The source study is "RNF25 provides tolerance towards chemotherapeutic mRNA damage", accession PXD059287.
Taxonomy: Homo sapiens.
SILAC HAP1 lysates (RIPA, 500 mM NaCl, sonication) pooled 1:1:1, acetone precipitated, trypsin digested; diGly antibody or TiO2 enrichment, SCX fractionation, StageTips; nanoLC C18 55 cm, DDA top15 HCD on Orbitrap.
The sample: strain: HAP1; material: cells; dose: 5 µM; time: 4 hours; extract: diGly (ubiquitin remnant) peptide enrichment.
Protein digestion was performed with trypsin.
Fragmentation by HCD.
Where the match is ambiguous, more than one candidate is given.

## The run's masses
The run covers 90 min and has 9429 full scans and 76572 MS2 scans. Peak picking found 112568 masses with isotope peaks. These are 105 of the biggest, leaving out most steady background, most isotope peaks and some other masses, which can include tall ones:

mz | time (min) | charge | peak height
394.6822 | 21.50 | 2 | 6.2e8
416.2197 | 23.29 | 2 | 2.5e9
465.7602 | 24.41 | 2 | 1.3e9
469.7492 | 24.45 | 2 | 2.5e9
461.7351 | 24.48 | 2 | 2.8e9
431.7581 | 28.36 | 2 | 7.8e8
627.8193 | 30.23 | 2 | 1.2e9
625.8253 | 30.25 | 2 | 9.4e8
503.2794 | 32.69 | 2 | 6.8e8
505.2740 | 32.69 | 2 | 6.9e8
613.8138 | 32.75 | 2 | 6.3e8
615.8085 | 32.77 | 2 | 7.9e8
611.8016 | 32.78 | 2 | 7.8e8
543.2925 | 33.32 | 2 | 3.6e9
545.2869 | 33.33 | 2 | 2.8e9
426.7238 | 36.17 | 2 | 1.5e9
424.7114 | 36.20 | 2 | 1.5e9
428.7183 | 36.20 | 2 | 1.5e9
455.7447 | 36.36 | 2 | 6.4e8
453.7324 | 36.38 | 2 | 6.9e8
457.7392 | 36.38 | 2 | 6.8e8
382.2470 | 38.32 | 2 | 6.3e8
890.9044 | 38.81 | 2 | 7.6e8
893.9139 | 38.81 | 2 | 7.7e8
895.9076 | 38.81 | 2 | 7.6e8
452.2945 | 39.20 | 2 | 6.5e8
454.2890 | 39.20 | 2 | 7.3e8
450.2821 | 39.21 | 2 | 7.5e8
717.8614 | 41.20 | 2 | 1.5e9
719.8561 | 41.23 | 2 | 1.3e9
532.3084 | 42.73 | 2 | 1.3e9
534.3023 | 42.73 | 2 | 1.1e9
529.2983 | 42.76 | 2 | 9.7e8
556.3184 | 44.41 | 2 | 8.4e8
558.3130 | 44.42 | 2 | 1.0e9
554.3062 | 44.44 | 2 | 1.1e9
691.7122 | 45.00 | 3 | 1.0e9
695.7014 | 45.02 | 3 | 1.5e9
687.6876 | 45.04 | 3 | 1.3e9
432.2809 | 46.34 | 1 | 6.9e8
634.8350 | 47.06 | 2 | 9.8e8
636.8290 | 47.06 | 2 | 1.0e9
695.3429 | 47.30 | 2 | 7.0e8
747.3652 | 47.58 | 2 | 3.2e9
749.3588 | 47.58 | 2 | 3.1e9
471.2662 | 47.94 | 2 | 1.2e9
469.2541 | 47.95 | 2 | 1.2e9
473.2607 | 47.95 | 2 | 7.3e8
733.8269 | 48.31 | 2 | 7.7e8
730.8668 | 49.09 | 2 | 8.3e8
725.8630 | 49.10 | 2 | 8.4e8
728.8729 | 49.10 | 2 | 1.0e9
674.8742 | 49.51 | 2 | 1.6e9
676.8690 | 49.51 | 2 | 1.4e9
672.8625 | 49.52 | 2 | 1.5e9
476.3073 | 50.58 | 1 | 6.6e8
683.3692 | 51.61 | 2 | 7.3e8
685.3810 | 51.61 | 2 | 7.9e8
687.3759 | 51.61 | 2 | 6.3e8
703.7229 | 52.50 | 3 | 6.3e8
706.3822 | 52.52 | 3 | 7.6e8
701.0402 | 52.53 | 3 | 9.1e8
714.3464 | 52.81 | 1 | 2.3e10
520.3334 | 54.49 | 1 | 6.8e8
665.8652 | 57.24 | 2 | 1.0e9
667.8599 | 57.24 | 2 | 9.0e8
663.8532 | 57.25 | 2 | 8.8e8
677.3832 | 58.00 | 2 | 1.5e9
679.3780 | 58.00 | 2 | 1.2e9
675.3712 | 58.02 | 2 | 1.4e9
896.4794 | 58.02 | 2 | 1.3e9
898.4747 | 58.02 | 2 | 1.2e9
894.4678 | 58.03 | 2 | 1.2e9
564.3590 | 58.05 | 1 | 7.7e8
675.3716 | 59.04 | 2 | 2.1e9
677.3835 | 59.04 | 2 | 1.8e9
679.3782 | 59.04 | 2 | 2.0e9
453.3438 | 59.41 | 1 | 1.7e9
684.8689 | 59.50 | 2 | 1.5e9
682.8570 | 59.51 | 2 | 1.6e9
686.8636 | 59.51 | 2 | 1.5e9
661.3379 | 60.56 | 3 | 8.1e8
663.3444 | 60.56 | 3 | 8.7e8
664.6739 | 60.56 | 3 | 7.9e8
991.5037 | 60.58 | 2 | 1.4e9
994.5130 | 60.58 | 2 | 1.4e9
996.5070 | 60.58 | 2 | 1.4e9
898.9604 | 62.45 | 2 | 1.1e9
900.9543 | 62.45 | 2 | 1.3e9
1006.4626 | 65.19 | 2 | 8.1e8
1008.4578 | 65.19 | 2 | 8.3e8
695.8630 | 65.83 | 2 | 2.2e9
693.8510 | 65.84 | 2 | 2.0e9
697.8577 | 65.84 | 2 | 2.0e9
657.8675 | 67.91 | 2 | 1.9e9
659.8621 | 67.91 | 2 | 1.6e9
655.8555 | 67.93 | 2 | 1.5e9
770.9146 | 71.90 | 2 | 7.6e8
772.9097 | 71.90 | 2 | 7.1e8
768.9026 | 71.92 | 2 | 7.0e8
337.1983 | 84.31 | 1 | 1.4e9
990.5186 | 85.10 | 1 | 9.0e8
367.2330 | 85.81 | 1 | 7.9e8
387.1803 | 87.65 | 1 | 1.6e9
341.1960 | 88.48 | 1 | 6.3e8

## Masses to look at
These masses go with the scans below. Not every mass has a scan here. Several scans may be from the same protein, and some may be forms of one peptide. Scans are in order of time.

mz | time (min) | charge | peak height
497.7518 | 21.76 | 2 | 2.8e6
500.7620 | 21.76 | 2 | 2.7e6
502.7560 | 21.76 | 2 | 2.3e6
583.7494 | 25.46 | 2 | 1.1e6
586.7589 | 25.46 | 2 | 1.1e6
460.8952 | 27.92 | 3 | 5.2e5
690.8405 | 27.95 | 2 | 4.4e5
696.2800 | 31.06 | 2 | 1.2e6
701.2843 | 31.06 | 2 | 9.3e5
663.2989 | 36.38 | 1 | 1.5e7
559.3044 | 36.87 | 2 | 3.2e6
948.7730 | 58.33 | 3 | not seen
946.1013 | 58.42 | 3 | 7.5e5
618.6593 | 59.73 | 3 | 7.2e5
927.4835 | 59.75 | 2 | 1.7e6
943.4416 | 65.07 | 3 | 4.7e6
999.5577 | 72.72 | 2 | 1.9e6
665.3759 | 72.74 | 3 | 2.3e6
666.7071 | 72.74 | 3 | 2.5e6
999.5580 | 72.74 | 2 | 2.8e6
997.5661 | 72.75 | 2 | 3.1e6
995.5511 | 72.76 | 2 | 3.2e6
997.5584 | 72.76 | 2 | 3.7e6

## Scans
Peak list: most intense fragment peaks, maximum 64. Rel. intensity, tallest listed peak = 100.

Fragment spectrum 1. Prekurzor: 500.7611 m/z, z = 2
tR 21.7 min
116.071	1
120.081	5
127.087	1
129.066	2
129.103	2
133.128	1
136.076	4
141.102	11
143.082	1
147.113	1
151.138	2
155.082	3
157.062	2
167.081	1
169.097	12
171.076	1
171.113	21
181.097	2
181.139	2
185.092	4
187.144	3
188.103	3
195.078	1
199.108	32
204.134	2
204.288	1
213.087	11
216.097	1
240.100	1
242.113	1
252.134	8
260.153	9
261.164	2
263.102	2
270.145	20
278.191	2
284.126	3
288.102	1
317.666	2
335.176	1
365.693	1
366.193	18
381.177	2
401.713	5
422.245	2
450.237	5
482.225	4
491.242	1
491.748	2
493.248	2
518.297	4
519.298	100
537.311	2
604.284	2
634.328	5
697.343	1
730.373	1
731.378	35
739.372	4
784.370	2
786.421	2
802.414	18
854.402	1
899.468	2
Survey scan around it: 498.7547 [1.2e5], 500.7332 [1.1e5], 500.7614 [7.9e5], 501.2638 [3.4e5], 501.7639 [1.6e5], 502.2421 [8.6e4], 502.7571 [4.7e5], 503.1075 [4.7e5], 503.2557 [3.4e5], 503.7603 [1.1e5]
Best hit: TPAPDPGSPR(+6) (secure, 99%)
Peak labels: 181.139 [y1]; 278.191 [y2]; 422.245 [y4]; 519.298 [y5]; 260.153 [y5^2+]; 634.328 [y6]; 317.666 [y6^2+]; 731.378 [y7]; 366.193 [y7^2+]; 802.414 [y8]; 401.713 [y8^2+]; 899.468 [y9]; 450.237 [y9^2+]; 199.108 [b2]; 270.145 [b3]; 482.225 [b5]; 261.164 [y2-NH3]; 181.097 [b2-H2O]; 252.134 [b3-H2O]; 171.113 [a2]; 127.087 [internal PG-CO]; 141.102 [internal PA-CO]; 155.082 [internal PG]; 167.081 [internal SP-H2O]; 169.097 [internal PA]; 185.092 [internal SP]; 213.087 [internal PD]; 242.113 [internal PGS]; 284.126 [internal APD]; 381.177 [internal PAPD]

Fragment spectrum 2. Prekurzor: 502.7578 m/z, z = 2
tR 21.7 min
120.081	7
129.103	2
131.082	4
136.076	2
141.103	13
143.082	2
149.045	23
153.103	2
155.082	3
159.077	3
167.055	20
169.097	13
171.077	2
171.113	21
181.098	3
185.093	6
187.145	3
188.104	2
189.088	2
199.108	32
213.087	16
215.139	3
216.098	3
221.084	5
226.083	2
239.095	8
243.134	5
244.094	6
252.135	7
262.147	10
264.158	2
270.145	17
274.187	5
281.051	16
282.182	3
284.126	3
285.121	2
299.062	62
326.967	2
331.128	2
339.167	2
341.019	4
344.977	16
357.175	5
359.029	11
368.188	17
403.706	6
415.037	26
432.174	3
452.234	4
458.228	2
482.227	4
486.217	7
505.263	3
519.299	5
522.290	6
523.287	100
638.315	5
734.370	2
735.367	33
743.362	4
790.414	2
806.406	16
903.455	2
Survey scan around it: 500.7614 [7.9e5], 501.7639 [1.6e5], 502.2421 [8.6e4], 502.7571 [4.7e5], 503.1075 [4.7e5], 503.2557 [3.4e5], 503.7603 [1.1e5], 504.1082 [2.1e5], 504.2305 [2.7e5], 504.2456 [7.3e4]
Against scan 1, the neutral mass is about 3.99 Da heavier. The peaks in common include scan 1's b2, b3 and b5. Moved by the same mass, divided by the ion's charge: that scan's y2 to 282.182, y5 to 523.287, y5^2+ to 262.147, y6 to 638.315, y7 to 735.367.
Best hit: TPAPDPGSPR(+10) (secure, 99%)
Peak labels: 282.182 [y2]; 523.287 [y5]; 262.147 [y5^2+]; 638.315 [y6]; 735.367 [y7]; 368.188 [y7^2+]; 806.406 [y8]; 403.706 [y8^2+]; 903.455 [y9]; 452.234 [y9^2+]; 199.108 [b2]; 270.145 [b3]; 482.227 [b5]; 181.098 [b2-H2O]; 252.135 [b3-H2O]; 171.113 [a2]; 141.103 [internal PA-CO]; 155.082 [internal PG]; 169.097 [internal PA]; 185.093 [internal SP]; 213.087 [internal PD]; 284.126 [internal APD]; 339.167 [internal PGSP]

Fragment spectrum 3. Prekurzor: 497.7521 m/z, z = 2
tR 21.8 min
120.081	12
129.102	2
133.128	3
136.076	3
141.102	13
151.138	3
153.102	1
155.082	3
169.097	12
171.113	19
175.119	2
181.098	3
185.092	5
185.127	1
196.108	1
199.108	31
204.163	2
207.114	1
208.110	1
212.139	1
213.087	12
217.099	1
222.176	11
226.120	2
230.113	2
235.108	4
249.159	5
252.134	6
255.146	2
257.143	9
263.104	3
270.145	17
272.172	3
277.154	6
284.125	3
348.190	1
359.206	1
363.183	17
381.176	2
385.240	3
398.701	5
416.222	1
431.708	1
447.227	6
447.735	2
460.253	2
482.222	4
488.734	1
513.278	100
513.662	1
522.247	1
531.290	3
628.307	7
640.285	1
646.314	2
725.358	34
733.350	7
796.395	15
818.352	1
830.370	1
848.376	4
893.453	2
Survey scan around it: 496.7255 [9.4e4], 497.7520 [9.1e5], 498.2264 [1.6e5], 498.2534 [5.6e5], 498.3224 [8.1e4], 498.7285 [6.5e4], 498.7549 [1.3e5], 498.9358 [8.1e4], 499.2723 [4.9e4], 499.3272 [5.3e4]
Against scan 1, the neutral mass is about 6.02 Da lighter. Shared peaks include that scan's b2, b3 and b5. Moved by the same mass, divided by the ion's charge: that scan's y1 to 175.119, y2 to 272.172, y4 to 416.222, y5 to 513.278, y5^2+ to 257.143.
Best hit: TPAPDPGSPR (secure, 99%)
Peak labels: 175.119 [y1]; 272.172 [y2]; 359.206 [y3]; 416.222 [y4]; 513.278 [y5]; 257.143 [y5^2+]; 628.307 [y6]; 725.358 [y7]; 363.183 [y7^2+]; 796.395 [y8]; 398.701 [y8^2+]; 893.453 [y9]; 447.227 [y9^2+]; 199.108 [b2]; 270.145 [b3]; 482.222 [b5]; 255.146 [y2-NH3]; 181.098 [b2-H2O]; 252.134 [b3-H2O]; 171.113 [a2]; 141.102 [internal PA-CO]; 155.082 [internal PG]; 169.097 [internal PA]; 185.092 [internal SP]; 213.087 [internal PD]; 284.125 [internal APD]; 381.176 [internal PAPD]

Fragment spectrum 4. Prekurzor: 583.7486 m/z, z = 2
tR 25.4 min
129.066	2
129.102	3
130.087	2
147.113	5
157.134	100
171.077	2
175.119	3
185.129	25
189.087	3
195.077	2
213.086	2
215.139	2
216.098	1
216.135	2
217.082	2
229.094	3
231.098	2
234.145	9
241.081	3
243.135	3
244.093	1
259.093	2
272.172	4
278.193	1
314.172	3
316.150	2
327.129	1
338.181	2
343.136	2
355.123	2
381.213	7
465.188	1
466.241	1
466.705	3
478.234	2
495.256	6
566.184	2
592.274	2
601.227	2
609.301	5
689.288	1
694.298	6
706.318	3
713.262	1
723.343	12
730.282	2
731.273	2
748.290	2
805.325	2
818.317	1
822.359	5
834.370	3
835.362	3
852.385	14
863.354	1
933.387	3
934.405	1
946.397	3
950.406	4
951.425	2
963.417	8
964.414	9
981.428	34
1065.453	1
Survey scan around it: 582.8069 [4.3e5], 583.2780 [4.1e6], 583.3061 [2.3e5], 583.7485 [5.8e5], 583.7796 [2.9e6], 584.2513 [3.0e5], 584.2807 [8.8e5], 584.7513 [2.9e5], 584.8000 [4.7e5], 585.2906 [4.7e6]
Best hit: TDQQC[+125.0477]QYR (probable, 90%)
Peak labels: 175.119 [y1]; 338.181 [y2]; 466.241 [y3]; 694.298 [y4]; 822.359 [y5]; 950.406 [y6]; 217.082 [b2]; 805.325 [y5-NH3]; 933.387 [y6-NH3]; 327.129 [b3-H2O]; 189.087 [a2]
Probably mixed in: AIEENNNFSK (2+, m/z 583.28): 147.113 [y1]; 185.129 [b2]; 234.145 [y2]; 314.172 [b3]; 381.213 [y3]; 495.256 [y4]; 609.301 [y5]; 723.343 [y6]; 852.385 [y7]; 981.428 [y8]

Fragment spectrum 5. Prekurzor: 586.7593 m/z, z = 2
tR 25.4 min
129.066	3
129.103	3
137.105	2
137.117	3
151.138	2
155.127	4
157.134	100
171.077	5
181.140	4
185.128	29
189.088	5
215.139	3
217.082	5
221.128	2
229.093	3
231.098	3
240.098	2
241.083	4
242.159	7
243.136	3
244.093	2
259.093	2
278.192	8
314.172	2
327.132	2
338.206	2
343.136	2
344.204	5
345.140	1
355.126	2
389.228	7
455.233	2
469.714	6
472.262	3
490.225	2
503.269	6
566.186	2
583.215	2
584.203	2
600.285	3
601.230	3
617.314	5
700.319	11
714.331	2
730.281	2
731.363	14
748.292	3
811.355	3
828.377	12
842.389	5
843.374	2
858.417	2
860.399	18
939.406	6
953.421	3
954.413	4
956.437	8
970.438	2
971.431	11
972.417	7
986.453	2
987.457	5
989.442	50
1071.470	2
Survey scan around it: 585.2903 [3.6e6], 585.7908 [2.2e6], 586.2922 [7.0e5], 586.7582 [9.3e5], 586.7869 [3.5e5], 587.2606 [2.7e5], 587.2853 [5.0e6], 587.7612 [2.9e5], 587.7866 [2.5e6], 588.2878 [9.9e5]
Against scan 4, the neutral mass is about 6.02 Da heavier. The peaks in common include that scan's b2. Moved by the same mass: scan 4's y1 to 181.140, y2 to 344.204, y3 to 472.262, y4 to 700.319, y5 to 828.377.
Best hit: TDQQC[+125.0477]QYR[+6.0201] (probable, 90%)
Peak labels: 181.140 [y1]; 344.204 [y2]; 472.262 [y3]; 700.319 [y4]; 828.377 [y5]; 956.437 [y6]; 1071.470 [y7]; 217.082 [b2]; 345.140 [b3]; 455.233 [y3-NH3]; 811.355 [y5-NH3]; 939.406 [y6-NH3]; 327.132 [b3-H2O]; 189.088 [a2]

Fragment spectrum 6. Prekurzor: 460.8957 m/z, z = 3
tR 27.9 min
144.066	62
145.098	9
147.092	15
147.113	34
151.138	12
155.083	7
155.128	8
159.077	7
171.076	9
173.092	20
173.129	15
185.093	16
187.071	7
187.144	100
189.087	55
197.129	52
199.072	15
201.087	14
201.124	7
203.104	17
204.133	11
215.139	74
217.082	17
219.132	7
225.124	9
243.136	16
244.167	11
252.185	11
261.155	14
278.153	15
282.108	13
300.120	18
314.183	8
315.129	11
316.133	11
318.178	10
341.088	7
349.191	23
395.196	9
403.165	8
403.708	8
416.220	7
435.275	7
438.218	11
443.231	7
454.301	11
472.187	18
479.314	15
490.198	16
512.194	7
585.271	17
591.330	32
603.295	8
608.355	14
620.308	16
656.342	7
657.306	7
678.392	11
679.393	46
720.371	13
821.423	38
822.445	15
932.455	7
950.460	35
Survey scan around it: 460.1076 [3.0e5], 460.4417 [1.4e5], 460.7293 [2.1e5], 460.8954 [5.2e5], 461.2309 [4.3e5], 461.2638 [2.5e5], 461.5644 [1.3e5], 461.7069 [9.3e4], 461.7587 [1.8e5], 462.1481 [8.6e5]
Best hit: DTTLETEK(gg)AMK (secure, 99%)
Peak labels: 147.113 [y1]; 278.153 [y2]; 349.191 [y3]; 591.330 [y4]; 720.371 [y5]; 821.423 [y6]; 950.460 [y7]; 217.082 [b2]; 932.455 [y7-H2O]; 199.072 [b2-H2O]; 300.120 [b3-H2O]; 189.087 [a2]

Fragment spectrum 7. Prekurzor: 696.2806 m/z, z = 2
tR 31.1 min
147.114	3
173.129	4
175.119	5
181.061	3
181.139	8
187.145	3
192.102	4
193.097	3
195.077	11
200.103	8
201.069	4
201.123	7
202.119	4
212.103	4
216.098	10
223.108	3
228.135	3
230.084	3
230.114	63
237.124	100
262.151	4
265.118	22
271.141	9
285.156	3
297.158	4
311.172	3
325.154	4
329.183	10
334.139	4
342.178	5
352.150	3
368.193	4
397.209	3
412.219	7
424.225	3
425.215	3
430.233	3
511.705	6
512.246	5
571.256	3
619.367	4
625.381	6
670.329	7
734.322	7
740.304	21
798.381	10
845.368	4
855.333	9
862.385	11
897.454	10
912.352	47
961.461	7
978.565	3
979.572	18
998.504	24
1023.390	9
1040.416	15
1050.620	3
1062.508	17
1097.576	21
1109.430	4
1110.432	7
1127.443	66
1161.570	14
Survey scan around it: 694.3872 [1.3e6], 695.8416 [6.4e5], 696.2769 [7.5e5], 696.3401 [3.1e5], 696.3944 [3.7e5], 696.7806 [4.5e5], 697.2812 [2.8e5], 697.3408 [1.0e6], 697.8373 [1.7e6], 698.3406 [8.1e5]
Best hit: TYSQGDC[+125.0477]SYSR (probable, 90%)
Peak labels: 175.119 [y1]; 262.151 [y2]; 425.215 [y3]; 512.246 [y4]; 740.304 [y5]; 855.333 [y6]; 912.352 [y7]; 1040.416 [y8]; 1127.443 [y9]; 265.118 [b2]; 352.150 [b3]; 1023.390 [y8-NH3]; 511.705 [y8-H2O^2+]; 1109.430 [y9-H2O]; 334.139 [b3-H2O]; 237.124 [a2]; 216.098 [internal SQ]

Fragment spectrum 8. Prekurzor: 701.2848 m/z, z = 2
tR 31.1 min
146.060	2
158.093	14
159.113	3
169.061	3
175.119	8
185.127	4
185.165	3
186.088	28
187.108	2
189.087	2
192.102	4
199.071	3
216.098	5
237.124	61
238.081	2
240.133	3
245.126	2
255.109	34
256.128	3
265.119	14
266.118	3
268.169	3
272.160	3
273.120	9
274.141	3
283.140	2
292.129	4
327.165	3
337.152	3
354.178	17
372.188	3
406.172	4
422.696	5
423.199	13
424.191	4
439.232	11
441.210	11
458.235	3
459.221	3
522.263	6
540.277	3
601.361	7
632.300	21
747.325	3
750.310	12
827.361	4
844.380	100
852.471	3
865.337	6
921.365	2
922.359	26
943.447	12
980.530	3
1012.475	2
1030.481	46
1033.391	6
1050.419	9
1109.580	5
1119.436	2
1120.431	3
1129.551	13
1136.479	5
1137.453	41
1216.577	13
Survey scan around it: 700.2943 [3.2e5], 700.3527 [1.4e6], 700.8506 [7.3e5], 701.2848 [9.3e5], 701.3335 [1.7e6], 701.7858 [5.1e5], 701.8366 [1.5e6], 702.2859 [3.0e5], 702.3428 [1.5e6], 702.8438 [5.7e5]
Against scan 7, the neutral mass is about 10.01 Da heavier. Shared peaks include that scan's b2. Moved by the same mass: scan 7's y1 to 185.127, y2 to 272.160, y4 to 522.263, y5 to 750.310, y6 to 865.337.
Best hit: TYSQGDC[+125.0477]SYSR[+10.0083] (probable, 90%)
Peak labels: 185.127 [y1]; 272.160 [y2]; 522.263 [y4]; 750.310 [y5]; 865.337 [y6]; 922.359 [y7]; 1050.419 [y8]; 1137.453 [y9]; 265.119 [b2]; 1033.391 [y8-NH3]; 1119.436 [y9-H2O]; 1120.431 [y9-NH3]; 237.124 [a2]; 255.109 [internal SQG-H2O]; 273.120 [internal SQG]

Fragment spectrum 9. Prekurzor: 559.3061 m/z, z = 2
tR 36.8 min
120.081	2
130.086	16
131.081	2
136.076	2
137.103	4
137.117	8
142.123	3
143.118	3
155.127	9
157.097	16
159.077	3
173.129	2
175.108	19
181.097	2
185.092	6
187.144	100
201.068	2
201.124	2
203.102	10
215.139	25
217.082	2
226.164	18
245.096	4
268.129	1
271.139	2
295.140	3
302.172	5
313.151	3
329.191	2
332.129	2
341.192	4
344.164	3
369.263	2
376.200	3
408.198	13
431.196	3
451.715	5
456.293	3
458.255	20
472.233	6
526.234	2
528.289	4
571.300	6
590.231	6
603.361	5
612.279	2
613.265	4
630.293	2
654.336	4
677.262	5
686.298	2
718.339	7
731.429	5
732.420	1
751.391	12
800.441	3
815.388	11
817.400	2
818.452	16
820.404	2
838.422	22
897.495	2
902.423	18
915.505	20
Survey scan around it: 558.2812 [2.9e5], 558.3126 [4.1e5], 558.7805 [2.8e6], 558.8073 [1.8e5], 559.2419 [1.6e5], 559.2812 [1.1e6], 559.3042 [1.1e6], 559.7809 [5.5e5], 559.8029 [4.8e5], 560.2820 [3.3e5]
Best hit: TTPSQFSTLK(+8) (secure, 99%)
Peak labels: 155.127 [y1]; 369.263 [y3]; 456.293 [y4]; 603.361 [y5]; 818.452 [y7]; 915.505 [y8]; 458.255 [y8^2+]; 203.102 [b2]; 137.117 [y1-H2O]; 800.441 [y7-H2O]; 897.495 [y8-H2O]; 185.092 [b2-H2O]; 175.108 [a2]; 295.140 [internal PSQ-H2O]; 302.172 [internal STL]; 313.151 [internal PSQ]; 120.081 [imm. F]

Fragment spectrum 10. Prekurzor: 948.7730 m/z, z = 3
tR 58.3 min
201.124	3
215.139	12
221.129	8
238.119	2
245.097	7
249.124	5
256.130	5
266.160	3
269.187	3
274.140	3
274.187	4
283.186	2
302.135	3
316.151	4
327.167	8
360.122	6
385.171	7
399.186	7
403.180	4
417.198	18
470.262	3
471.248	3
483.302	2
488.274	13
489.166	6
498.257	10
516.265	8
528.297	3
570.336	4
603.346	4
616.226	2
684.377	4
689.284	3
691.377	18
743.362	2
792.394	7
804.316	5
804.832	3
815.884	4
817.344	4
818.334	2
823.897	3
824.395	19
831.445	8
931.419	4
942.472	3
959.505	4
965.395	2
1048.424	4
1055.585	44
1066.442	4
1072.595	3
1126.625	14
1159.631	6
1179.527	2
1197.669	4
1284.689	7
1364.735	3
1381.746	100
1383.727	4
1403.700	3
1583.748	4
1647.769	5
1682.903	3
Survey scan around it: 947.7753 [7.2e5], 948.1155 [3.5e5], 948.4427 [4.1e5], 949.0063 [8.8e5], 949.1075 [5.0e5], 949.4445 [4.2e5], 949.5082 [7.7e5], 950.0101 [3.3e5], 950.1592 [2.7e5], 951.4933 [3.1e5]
Best hit: TFTTNDSDTTIPM(ox)DESLQFNSSLQK(+8) (probable, 90%)
Peak labels: 283.186 [y2]; 483.302 [y4]; 570.336 [y5]; 684.377 [y6]; 831.445 [y7]; 959.505 [y8]; 1072.595 [y9]; 1159.631 [y10]; 1403.700 [y12]; 1647.769 [y14]; 824.395 [y14^2+]; 249.124 [b2]; 266.160 [y2-NH3]; 942.472 [y8-NH3]; 471.248 [y8-H2O^2+]; 792.394 [y14-CH4SO^2+]; 815.884 [y14-NH3^2+]; 965.395 [b9-H2O]; 1066.442 [b10-H2O]; 1179.527 [b11-H2O]; 221.129 [a2]; 360.122 [internal PM(ox)D]; 489.166 [internal PM(ox)DE]; 689.284 [internal PM(ox)DESL]

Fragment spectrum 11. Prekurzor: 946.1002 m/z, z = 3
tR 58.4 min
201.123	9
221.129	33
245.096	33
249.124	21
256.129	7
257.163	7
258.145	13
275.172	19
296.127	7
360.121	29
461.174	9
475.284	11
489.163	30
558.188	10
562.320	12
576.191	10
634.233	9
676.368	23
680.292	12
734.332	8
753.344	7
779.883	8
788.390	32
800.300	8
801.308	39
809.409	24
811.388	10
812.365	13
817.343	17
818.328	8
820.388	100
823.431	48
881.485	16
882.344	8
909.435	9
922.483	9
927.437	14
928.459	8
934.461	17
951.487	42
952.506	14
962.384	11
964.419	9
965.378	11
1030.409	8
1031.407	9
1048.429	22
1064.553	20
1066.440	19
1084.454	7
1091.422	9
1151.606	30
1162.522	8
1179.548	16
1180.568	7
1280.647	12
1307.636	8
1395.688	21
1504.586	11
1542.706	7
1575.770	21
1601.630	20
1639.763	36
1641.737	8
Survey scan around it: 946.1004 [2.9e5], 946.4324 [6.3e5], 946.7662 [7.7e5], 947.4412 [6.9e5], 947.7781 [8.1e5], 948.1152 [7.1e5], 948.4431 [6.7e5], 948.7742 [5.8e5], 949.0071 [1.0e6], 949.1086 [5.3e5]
Relative to scan 10, the neutral mass is about 8.02 Da lighter. Shared peaks include that scan's b2. Moved by the same mass: that scan's y2 to 275.172, y4 to 475.284, y5 to 562.320, y6 to 676.368, y7 to 823.431.
Best hit: TFTTNDSDTTIPM(ox)DESLQFNSSLQK (secure, 99%)
Peak labels: 275.172 [y2]; 475.284 [y4]; 562.320 [y5]; 676.368 [y6]; 823.431 [y7]; 951.487 [y8]; 1064.553 [y9]; 1151.606 [y10]; 1280.647 [y11]; 1395.688 [y12]; 1542.706 [y13]; 1639.763 [y14]; 820.388 [y14^2+]; 927.437 [y16^2+]; 249.124 [b2]; 680.292 [b6]; 882.344 [b8]; 1084.454 [b10]; 257.163 [y2-H2O]; 258.145 [y2-NH3]; 934.461 [y8-NH3]; 1575.770 [y14-CH4SO]; 788.390 [y14-CH4SO^2+]; 811.388 [y14-H2O^2+]; 965.378 [b9-H2O]; 1066.440 [b10-H2O]; 221.129 [a2]; 201.123 [internal SL]; 245.096 [internal PM(ox)]; 360.121 [internal PM(ox)D]; 489.163 [internal PM(ox)DE]

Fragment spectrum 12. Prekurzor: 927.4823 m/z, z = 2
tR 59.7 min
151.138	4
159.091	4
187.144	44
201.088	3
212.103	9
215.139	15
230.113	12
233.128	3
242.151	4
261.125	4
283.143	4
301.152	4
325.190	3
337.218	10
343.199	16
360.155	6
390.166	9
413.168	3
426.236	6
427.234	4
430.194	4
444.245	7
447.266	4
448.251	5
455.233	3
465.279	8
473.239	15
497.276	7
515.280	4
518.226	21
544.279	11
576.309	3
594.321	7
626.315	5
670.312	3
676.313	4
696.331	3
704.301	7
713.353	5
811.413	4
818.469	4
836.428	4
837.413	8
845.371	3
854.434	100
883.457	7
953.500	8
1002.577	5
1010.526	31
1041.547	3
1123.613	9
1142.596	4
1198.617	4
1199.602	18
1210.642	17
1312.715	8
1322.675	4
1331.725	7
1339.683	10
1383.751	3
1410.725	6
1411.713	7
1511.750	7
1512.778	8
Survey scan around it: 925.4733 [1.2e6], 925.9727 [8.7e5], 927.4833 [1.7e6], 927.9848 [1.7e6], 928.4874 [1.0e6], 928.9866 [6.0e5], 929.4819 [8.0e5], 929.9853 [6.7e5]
Best hit: TIQTAESLGVPYEQWK(+4) (secure, 99%)
Peak labels: 151.138 [y1]; 337.218 [y2]; 465.279 [y3]; 594.321 [y4]; 854.434 [y6]; 953.500 [y7]; 1010.526 [y8]; 1123.613 [y9]; 1210.642 [y10]; 1339.683 [y11]; 1410.725 [y12]; 215.139 [b2]; 343.199 [b3]; 444.245 [b4]; 515.280 [b5]; 447.266 [y3-H2O]; 448.251 [y3-NH3]; 576.309 [y4-H2O]; 836.428 [y6-H2O]; 837.413 [y6-NH3]; 1322.675 [y11-NH3]; 811.413 [y14-H2O^2+]; 325.190 [b3-H2O]; 426.236 [b4-H2O]; 497.276 [b5-H2O]; 626.315 [b6-H2O]; 713.353 [b7-H2O]; 883.457 [b9-H2O]; 187.144 [a2]; 201.088 [internal AE]; 212.103 [internal QT-H2O]; 230.113 [internal QT]; 233.128 [internal PY-CO]; 242.151 [internal IQ]; 261.125 [internal PY]; 283.143 [internal QTA-H2O]; 301.152 [internal QTA]; 390.166 [internal PYE]; 430.194 [internal QTAE]; 518.226 [internal PYEQ]; 704.301 [internal PYEQW]; 159.091 [imm. W]

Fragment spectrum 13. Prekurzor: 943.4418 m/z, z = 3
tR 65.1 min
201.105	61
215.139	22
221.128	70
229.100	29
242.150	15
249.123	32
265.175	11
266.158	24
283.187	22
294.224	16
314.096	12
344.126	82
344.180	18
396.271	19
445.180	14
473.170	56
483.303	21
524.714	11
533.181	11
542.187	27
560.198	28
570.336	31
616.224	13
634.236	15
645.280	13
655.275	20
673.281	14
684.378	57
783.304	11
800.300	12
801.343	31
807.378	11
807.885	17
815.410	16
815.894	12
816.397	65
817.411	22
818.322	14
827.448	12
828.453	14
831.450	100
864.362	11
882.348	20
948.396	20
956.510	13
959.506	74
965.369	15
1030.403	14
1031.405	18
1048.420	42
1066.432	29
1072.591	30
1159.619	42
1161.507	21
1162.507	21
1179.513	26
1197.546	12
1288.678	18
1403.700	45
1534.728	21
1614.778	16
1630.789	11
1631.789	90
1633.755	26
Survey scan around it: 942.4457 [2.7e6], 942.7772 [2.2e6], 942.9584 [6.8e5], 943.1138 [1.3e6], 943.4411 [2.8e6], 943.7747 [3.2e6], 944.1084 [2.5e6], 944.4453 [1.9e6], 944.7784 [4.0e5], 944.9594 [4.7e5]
Against scan 10, the neutral mass is about 15.99 Da lighter. Recurring here: that scan's y4, y5, y6, y7, y8, y9, y10 and y12. Moved by the same mass, divided by the ion's charge: that scan's y14 to 1631.789, y14^2+ to 816.397.
Best hit: TFTTNDSDTTIPMDESLQFNSSLQK(+8) (secure, 99%)
Peak labels: 283.187 [y2]; 396.271 [y3]; 483.303 [y4]; 570.336 [y5]; 684.378 [y6]; 831.450 [y7]; 959.506 [y8]; 1072.591 [y9]; 1159.619 [y10]; 1288.678 [y11]; 1403.700 [y12]; 1534.728 [y13]; 1631.789 [y14]; 816.397 [y14^2+]; 249.123 [b2]; 882.348 [b8]; 265.175 [y2-H2O]; 266.158 [y2-NH3]; 1614.778 [y14-NH3]; 807.885 [y14-NH3^2+]; 1066.432 [b10-H2O]; 1179.513 [b11-H2O]; 221.128 [a2]; 201.105 [internal PM-CO]; 215.139 [internal TI]; 229.100 [internal PM]; 242.150 [internal LQ]; 344.126 [internal PMD]; 473.170 [internal PMDE]

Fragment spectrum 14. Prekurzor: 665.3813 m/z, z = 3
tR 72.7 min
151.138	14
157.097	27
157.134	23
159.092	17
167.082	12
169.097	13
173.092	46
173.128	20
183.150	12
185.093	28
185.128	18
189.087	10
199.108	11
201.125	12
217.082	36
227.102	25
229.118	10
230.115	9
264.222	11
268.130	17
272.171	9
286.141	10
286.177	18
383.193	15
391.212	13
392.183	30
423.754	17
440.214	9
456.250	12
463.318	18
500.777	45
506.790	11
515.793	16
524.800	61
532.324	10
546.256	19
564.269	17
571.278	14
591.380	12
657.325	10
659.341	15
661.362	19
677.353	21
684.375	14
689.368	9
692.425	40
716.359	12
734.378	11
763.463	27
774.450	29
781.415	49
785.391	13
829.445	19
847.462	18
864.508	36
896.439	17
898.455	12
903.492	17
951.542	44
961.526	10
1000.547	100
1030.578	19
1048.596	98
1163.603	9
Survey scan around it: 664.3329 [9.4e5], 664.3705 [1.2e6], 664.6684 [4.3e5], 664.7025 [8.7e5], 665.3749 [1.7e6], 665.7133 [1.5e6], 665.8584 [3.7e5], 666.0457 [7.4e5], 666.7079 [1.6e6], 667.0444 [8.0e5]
Best hit: TALYDLLGVPSTATQAQIK(+4) (probable, 90%)
Peak labels: 151.138 [y1]; 264.222 [y2]; 463.318 [y4]; 591.380 [y5]; 692.425 [y6]; 763.463 [y7]; 864.508 [y8]; 951.542 [y9]; 1048.596 [y10]; 524.800 [y10^2+]; 173.092 [b2]; 286.177 [b3]; 564.269 [b5]; 677.353 [b6]; 847.462 [b8]; 423.754 [y8-H2O^2+]; 1030.578 [y10-H2O]; 515.793 [y10-H2O^2+]; 546.256 [b5-H2O]; 659.341 [b6-H2O]; 829.445 [b8-H2O]; 157.097 [internal GV]; 157.134 [internal AL-CO]; 167.082 [internal PS-H2O]; 185.093 [internal PS]; 185.128 [internal AL]; 189.087 [internal ST]; 201.125 [internal DL-CO]; 229.118 [internal DL]; 230.115 [internal TQ]; 268.130 [internal PST-H2O]; 286.141 [internal PST]; 392.183 [internal LYD]

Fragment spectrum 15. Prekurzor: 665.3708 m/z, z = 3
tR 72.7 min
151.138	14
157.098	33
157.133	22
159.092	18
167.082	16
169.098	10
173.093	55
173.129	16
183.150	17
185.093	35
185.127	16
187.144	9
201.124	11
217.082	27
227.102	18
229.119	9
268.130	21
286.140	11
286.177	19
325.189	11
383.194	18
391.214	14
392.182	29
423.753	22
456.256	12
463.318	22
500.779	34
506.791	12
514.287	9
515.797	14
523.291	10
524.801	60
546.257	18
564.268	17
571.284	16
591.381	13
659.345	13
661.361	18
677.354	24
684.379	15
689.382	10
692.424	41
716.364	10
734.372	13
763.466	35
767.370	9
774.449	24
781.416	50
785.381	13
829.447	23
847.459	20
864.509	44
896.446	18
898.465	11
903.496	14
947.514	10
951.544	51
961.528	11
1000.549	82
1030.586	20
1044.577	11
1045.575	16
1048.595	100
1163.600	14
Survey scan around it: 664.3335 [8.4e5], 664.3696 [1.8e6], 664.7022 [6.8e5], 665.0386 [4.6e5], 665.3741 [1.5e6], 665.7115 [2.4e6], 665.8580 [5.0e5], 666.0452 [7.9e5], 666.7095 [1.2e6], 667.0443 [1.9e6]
The same precursor as scan 14 and at about the same time. Shared peaks include that scan's y4, y5, y6, y7, y8, y9, y10 and y10^2+.
Best hit: TALYDLLGVPSTATQAQIK(+4) (probable, 85%)
Peak labels: 151.138 [y1]; 463.318 [y4]; 591.381 [y5]; 692.424 [y6]; 763.466 [y7]; 864.509 [y8]; 951.544 [y9]; 1048.595 [y10]; 524.801 [y10^2+]; 173.093 [b2]; 286.177 [b3]; 564.268 [b5]; 677.354 [b6]; 847.459 [b8]; 423.753 [y8-H2O^2+]; 1030.586 [y10-H2O]; 515.797 [y10-H2O^2+]; 546.257 [b5-H2O]; 659.345 [b6-H2O]; 829.447 [b8-H2O]; 157.098 [internal GV]; 157.133 [internal AL-CO]; 167.082 [internal PS-H2O]; 185.093 [internal PS]; 185.127 [internal AL]; 201.124 [internal DL-CO]; 229.119 [internal DL]; 268.130 [internal PST-H2O]; 286.140 [internal PST]; 392.182 [internal LYD]

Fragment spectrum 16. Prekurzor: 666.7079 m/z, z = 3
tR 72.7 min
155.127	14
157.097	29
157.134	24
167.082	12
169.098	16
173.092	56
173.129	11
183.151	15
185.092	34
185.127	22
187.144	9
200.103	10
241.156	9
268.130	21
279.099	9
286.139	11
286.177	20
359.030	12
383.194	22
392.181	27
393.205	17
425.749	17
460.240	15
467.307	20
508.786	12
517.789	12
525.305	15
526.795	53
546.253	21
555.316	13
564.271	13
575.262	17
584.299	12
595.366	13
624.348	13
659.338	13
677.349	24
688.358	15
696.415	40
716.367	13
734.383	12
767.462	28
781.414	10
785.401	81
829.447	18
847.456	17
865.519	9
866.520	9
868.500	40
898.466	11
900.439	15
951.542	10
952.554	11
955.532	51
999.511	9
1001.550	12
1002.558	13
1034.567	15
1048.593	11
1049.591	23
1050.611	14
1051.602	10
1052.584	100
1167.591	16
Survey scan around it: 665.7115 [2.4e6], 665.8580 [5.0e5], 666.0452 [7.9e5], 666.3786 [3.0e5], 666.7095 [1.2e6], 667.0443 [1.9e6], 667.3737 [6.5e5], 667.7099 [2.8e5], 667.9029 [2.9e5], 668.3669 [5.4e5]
Compared with scan 14, this peptide measures about 3.98 Da heavier. Shared peaks include scan 14's b2, b3, b5, b6 and b8. Shifted by that mass: scan 14's y4 to 467.307, y5 to 595.366, y6 to 696.415, y8 to 868.500, y9 to 955.532.
Best hit: TALYDLLGVPSTATQAQIK(+8) (secure, 99%)
Peak labels: 155.127 [y1]; 467.307 [y4]; 595.366 [y5]; 696.415 [y6]; 868.500 [y8]; 955.532 [y9]; 1052.584 [y10]; 526.795 [y10^2+]; 173.092 [b2]; 286.177 [b3]; 564.271 [b5]; 677.349 [b6]; 847.456 [b8]; 425.749 [y8-H2O^2+]; 1034.567 [y10-H2O]; 517.789 [y10-H2O^2+]; 546.253 [b5-H2O]; 659.338 [b6-H2O]; 829.447 [b8-H2O]; 157.097 [internal GV]; 157.134 [internal AL-CO]; 167.082 [internal PS-H2O]; 185.092 [internal PS]; 185.127 [internal AL]; 200.103 [internal QA]; 268.130 [internal PST-H2O]; 279.099 [internal YD]; 286.139 [internal PST]; 392.181 [internal LYD]

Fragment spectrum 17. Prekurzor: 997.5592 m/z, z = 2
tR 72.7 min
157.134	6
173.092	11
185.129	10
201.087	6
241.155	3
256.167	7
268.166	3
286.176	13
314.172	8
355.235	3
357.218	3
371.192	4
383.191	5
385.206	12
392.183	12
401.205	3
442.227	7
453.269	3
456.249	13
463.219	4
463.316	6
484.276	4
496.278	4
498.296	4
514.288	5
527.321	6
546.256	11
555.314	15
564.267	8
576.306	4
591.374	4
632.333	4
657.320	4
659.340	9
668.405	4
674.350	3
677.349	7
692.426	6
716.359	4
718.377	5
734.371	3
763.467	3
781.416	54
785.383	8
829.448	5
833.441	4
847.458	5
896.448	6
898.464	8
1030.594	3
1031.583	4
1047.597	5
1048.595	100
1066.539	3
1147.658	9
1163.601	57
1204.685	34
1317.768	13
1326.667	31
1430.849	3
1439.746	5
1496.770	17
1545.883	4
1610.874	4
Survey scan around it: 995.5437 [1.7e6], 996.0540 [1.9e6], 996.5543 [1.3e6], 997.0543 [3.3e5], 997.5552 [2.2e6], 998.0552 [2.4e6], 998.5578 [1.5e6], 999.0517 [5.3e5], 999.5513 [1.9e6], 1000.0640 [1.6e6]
The same neutral mass as scan 15, at another charge and at about the same time. Recurring here: scan 15's b5, b6, b8, y4, y5, y6, y7 and y10.
Best hit: TALYDLLGVPSTATQAQIK(+4) (secure, 99%)
Peak labels: 463.316 [y4]; 591.374 [y5]; 692.426 [y6]; 763.467 [y7]; 1048.595 [y10]; 1147.658 [y11]; 1204.685 [y12]; 1317.768 [y13]; 1430.849 [y14]; 1545.883 [y15]; 173.092 [b2]; 286.176 [b3]; 564.267 [b5]; 677.349 [b6]; 847.458 [b8]; 1030.594 [y10-H2O]; 268.166 [b3-H2O]; 546.256 [b5-H2O]; 659.340 [b6-H2O]; 829.448 [b8-H2O]; 157.134 [internal AL-CO]; 185.129 [internal AL]; 385.206 [internal VPST]; 392.183 [internal LYD]; 463.219 [internal ALYD]

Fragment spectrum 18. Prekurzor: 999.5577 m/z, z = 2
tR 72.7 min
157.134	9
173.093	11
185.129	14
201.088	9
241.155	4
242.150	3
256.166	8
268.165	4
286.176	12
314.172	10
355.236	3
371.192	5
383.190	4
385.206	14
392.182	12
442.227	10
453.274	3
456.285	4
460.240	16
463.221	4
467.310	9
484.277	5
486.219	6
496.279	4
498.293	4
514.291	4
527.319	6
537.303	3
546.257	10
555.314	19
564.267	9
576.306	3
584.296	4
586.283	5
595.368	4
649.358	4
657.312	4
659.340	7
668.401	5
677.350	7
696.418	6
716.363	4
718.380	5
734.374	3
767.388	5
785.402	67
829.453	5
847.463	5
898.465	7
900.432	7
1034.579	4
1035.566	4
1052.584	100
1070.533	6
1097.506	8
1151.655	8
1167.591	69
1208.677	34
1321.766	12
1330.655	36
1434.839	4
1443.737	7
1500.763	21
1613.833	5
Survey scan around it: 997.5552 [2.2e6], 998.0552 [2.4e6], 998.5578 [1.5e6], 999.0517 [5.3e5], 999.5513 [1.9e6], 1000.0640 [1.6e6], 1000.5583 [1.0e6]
The same neutral mass as scan 16, in a different charge state and at about the same time. The peaks in common include scan 16's b3, b5, b6, b8, y4, y5, y6 and y10.
Best hit: TALYDLLGVPSTATQAQIK(+8) (secure, 99%)
Peak labels: 467.310 [y4]; 595.368 [y5]; 696.418 [y6]; 1052.584 [y10]; 1151.655 [y11]; 1208.677 [y12]; 1321.766 [y13]; 1434.839 [y14]; 173.093 [b2]; 286.176 [b3]; 564.267 [b5]; 677.350 [b6]; 847.463 [b8]; 1034.579 [y10-H2O]; 1035.566 [y10-NH3]; 268.165 [b3-H2O]; 546.257 [b5-H2O]; 659.340 [b6-H2O]; 829.453 [b8-H2O]; 649.358 [a6]; 392.182 [internal LYD]; 463.221 [internal ALYD]; 586.283 [internal PSTATQ]

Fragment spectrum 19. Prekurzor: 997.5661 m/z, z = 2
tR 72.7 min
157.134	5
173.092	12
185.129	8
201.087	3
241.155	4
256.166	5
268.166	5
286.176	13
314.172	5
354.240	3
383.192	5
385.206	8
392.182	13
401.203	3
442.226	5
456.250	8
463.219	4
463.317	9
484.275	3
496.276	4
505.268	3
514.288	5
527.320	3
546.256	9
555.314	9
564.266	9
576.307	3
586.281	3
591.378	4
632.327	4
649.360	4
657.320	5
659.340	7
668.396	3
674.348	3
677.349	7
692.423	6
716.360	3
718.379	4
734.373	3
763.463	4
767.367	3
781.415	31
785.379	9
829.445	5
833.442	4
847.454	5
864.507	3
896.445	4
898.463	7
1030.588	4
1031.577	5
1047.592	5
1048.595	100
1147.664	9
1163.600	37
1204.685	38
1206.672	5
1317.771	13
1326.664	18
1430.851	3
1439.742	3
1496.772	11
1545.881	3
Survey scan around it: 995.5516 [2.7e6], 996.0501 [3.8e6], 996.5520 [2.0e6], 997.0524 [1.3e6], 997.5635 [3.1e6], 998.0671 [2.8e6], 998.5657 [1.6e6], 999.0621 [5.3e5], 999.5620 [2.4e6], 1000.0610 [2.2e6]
The same neutral mass as scan 14, in a different charge state and at about the same time. The peaks in common include that scan's b6, b8, y4, y5, y6, y7, y8 and y10.
Best hit: TALYDLLGVPSTATQAQIK(+4) (secure, 99%)
Peak labels: 463.317 [y4]; 591.378 [y5]; 692.423 [y6]; 763.463 [y7]; 864.507 [y8]; 1048.595 [y10]; 1147.664 [y11]; 1204.685 [y12]; 1317.771 [y13]; 1430.851 [y14]; 1545.881 [y15]; 173.092 [b2]; 286.176 [b3]; 564.266 [b5]; 677.349 [b6]; 847.454 [b8]; 1030.588 [y10-H2O]; 1031.577 [y10-NH3]; 268.166 [b3-H2O]; 546.256 [b5-H2O]; 659.340 [b6-H2O]; 829.445 [b8-H2O]; 649.360 [a6]; 157.134 [internal AL-CO]; 185.129 [internal AL]; 385.206 [internal VPST]; 392.182 [internal LYD]; 463.219 [internal ALYD]; 505.268 [internal LYDL]; 586.281 [internal PSTATQ]

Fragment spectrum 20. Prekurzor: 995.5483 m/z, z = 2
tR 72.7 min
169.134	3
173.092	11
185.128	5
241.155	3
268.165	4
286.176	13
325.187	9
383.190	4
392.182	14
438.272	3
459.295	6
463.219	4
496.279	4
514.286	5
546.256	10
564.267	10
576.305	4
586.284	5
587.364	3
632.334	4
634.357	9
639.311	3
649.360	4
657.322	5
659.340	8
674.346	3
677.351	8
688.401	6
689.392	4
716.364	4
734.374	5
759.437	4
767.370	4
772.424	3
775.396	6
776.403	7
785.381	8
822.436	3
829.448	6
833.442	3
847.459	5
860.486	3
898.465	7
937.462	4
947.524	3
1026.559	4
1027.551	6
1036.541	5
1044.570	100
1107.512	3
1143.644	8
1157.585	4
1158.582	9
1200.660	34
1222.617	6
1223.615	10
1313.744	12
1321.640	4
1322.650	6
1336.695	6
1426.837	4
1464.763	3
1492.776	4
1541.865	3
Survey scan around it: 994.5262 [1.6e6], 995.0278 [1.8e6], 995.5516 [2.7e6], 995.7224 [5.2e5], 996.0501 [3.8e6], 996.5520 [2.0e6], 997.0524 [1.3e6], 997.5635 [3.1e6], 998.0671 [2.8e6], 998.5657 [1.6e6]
Compared with scan 15, this peptide measures about 4.01 Da lighter. The peaks in common include that scan's b2, b3, b5, b6 and b8. Moved by the same mass: scan 15's y6 to 688.401, y8 to 860.486, y9 to 947.524, y10 to 1044.570.
Best hit: TALYDLLGVPSTATQAQIK (secure, 99%)
Peak labels: 459.295 [y4]; 688.401 [y6]; 759.437 [y7]; 860.486 [y8]; 947.524 [y9]; 1044.570 [y10]; 1143.644 [y11]; 1200.660 [y12]; 1313.744 [y13]; 1426.837 [y14]; 1541.865 [y15]; 173.092 [b2]; 286.176 [b3]; 564.267 [b5]; 677.351 [b6]; 847.459 [b8]; 1026.559 [y10-H2O]; 1027.551 [y10-NH3]; 268.165 [b3-H2O]; 546.256 [b5-H2O]; 659.340 [b6-H2O]; 772.424 [b7-H2O]; 829.448 [b8-H2O]; 649.360 [a6]; 185.128 [internal AL]; 392.182 [internal LYD]; 463.219 [internal ALYD]; 586.284 [internal PSTATQ]

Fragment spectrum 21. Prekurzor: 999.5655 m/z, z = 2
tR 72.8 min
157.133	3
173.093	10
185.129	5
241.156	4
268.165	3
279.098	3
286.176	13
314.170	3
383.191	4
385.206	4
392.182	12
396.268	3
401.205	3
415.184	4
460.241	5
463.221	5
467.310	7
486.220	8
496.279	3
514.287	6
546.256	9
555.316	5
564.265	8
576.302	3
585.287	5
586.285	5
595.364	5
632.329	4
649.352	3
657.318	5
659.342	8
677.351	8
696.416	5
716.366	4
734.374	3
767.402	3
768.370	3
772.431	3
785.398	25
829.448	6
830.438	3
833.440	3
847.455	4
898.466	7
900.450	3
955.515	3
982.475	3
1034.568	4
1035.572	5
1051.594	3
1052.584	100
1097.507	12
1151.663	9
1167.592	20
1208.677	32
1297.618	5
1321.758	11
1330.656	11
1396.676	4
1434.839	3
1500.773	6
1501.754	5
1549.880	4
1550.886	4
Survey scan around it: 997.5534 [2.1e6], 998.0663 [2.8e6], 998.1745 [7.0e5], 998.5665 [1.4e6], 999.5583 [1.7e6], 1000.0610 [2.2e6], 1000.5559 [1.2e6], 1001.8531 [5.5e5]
The same neutral mass as scan 16, in a different charge state and at about the same time. The peaks in common include scan 16's b5, b6, b8, y4, y5, y6, y9 and y10.
Best hit: TALYDLLGVPSTATQAQIK(+8) (probable, 90%)
Peak labels: 396.268 [y3]; 467.310 [y4]; 595.364 [y5]; 696.416 [y6]; 955.515 [y9]; 1052.584 [y10]; 1151.663 [y11]; 1208.677 [y12]; 1321.758 [y13]; 1434.839 [y14]; 1549.880 [y15]; 173.093 [b2]; 286.176 [b3]; 564.265 [b5]; 677.351 [b6]; 847.455 [b8]; 1034.568 [y10-H2O]; 1035.572 [y10-NH3]; 268.165 [b3-H2O]; 546.256 [b5-H2O]; 659.342 [b6-H2O]; 772.431 [b7-H2O]; 829.448 [b8-H2O]; 649.352 [a6]; 157.133 [internal AL-CO]; 185.129 [internal AL]; 279.098 [internal YD]; 385.206 [internal VPST]; 392.182 [internal LYD]; 463.221 [internal ALYD]; 586.285 [internal PSTATQ]; 1550.886 [y15 iso1]

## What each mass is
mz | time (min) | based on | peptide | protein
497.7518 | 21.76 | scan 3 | TPAPDPGSPR | DNAJC30
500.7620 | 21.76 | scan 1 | TPAPDPGSPR(+6) | DNAJC30
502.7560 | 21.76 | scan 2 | TPAPDPGSPR(+10) | DNAJC30
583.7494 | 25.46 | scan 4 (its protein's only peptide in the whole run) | TDQQC[+125.0477]QYR | MYBL2 (rests on one peptide)
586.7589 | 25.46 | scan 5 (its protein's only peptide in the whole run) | TDQQC[+125.0477]QYR[+6.0201] | MYBL2 (rests on one peptide)
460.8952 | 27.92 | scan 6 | DTTLETEK(gg)AMK | NIPBL
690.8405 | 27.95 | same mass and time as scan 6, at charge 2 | DTTLETEK(gg)AMK | NIPBL
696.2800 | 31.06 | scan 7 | TYSQGDC[+125.0477]SYSR | DNAJC30
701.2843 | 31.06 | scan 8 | TYSQGDC[+125.0477]SYSR[+10.0083] | DNAJC30
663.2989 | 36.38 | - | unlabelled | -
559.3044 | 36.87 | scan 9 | TTPSQFSTLK(+8) | NIPBL
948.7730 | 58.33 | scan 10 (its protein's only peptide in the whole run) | TFTTNDSDTTIPM(ox)DESLQFNSSLQK(+8) | GOSR2 (rests on one peptide)
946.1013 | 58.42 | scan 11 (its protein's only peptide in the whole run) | TFTTNDSDTTIPM(ox)DESLQFNSSLQK | GOSR2 (rests on one peptide)
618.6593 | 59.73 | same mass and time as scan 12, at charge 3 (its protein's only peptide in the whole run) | TIQTAESLGVPYEQWK(+4) | PFKFB2 (rests on one peptide)
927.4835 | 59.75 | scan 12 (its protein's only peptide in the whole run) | TIQTAESLGVPYEQWK(+4) | PFKFB2 (rests on one peptide)
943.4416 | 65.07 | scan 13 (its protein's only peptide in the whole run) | TFTTNDSDTTIPMDESLQFNSSLQK(+8) | GOSR2 (rests on one peptide)
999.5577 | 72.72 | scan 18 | TALYDLLGVPSTATQAQIK(+8) | DNAJC30
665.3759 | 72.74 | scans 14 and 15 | TALYDLLGVPSTATQAQIK(+4) | DNAJC30
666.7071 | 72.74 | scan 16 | TALYDLLGVPSTATQAQIK(+8) | DNAJC30
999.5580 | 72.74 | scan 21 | TALYDLLGVPSTATQAQIK(+8) | DNAJC30
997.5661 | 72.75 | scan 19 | TALYDLLGVPSTATQAQIK(+4) | DNAJC30
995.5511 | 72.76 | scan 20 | TALYDLLGVPSTATQAQIK | DNAJC30
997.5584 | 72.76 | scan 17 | TALYDLLGVPSTATQAQIK(+4) | DNAJC30

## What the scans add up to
- Scans 1, 2, 3, 7, 8, 14, 15, 16, 17, 18, 19, 20 and 21: 3 peptides of DnaJ homolog subfamily C member 30, mitochondrial (DNAJC30, Q96LL9). These scans cover residues 37-66 and 130-139 of its 226 residues.
- Scans 6 and 9: 2 peptides of Nipped-B-like protein (NIPBL, Q6KC79). These scans cover residues 1683-1693 and 1733-1742 of its 2804 residues.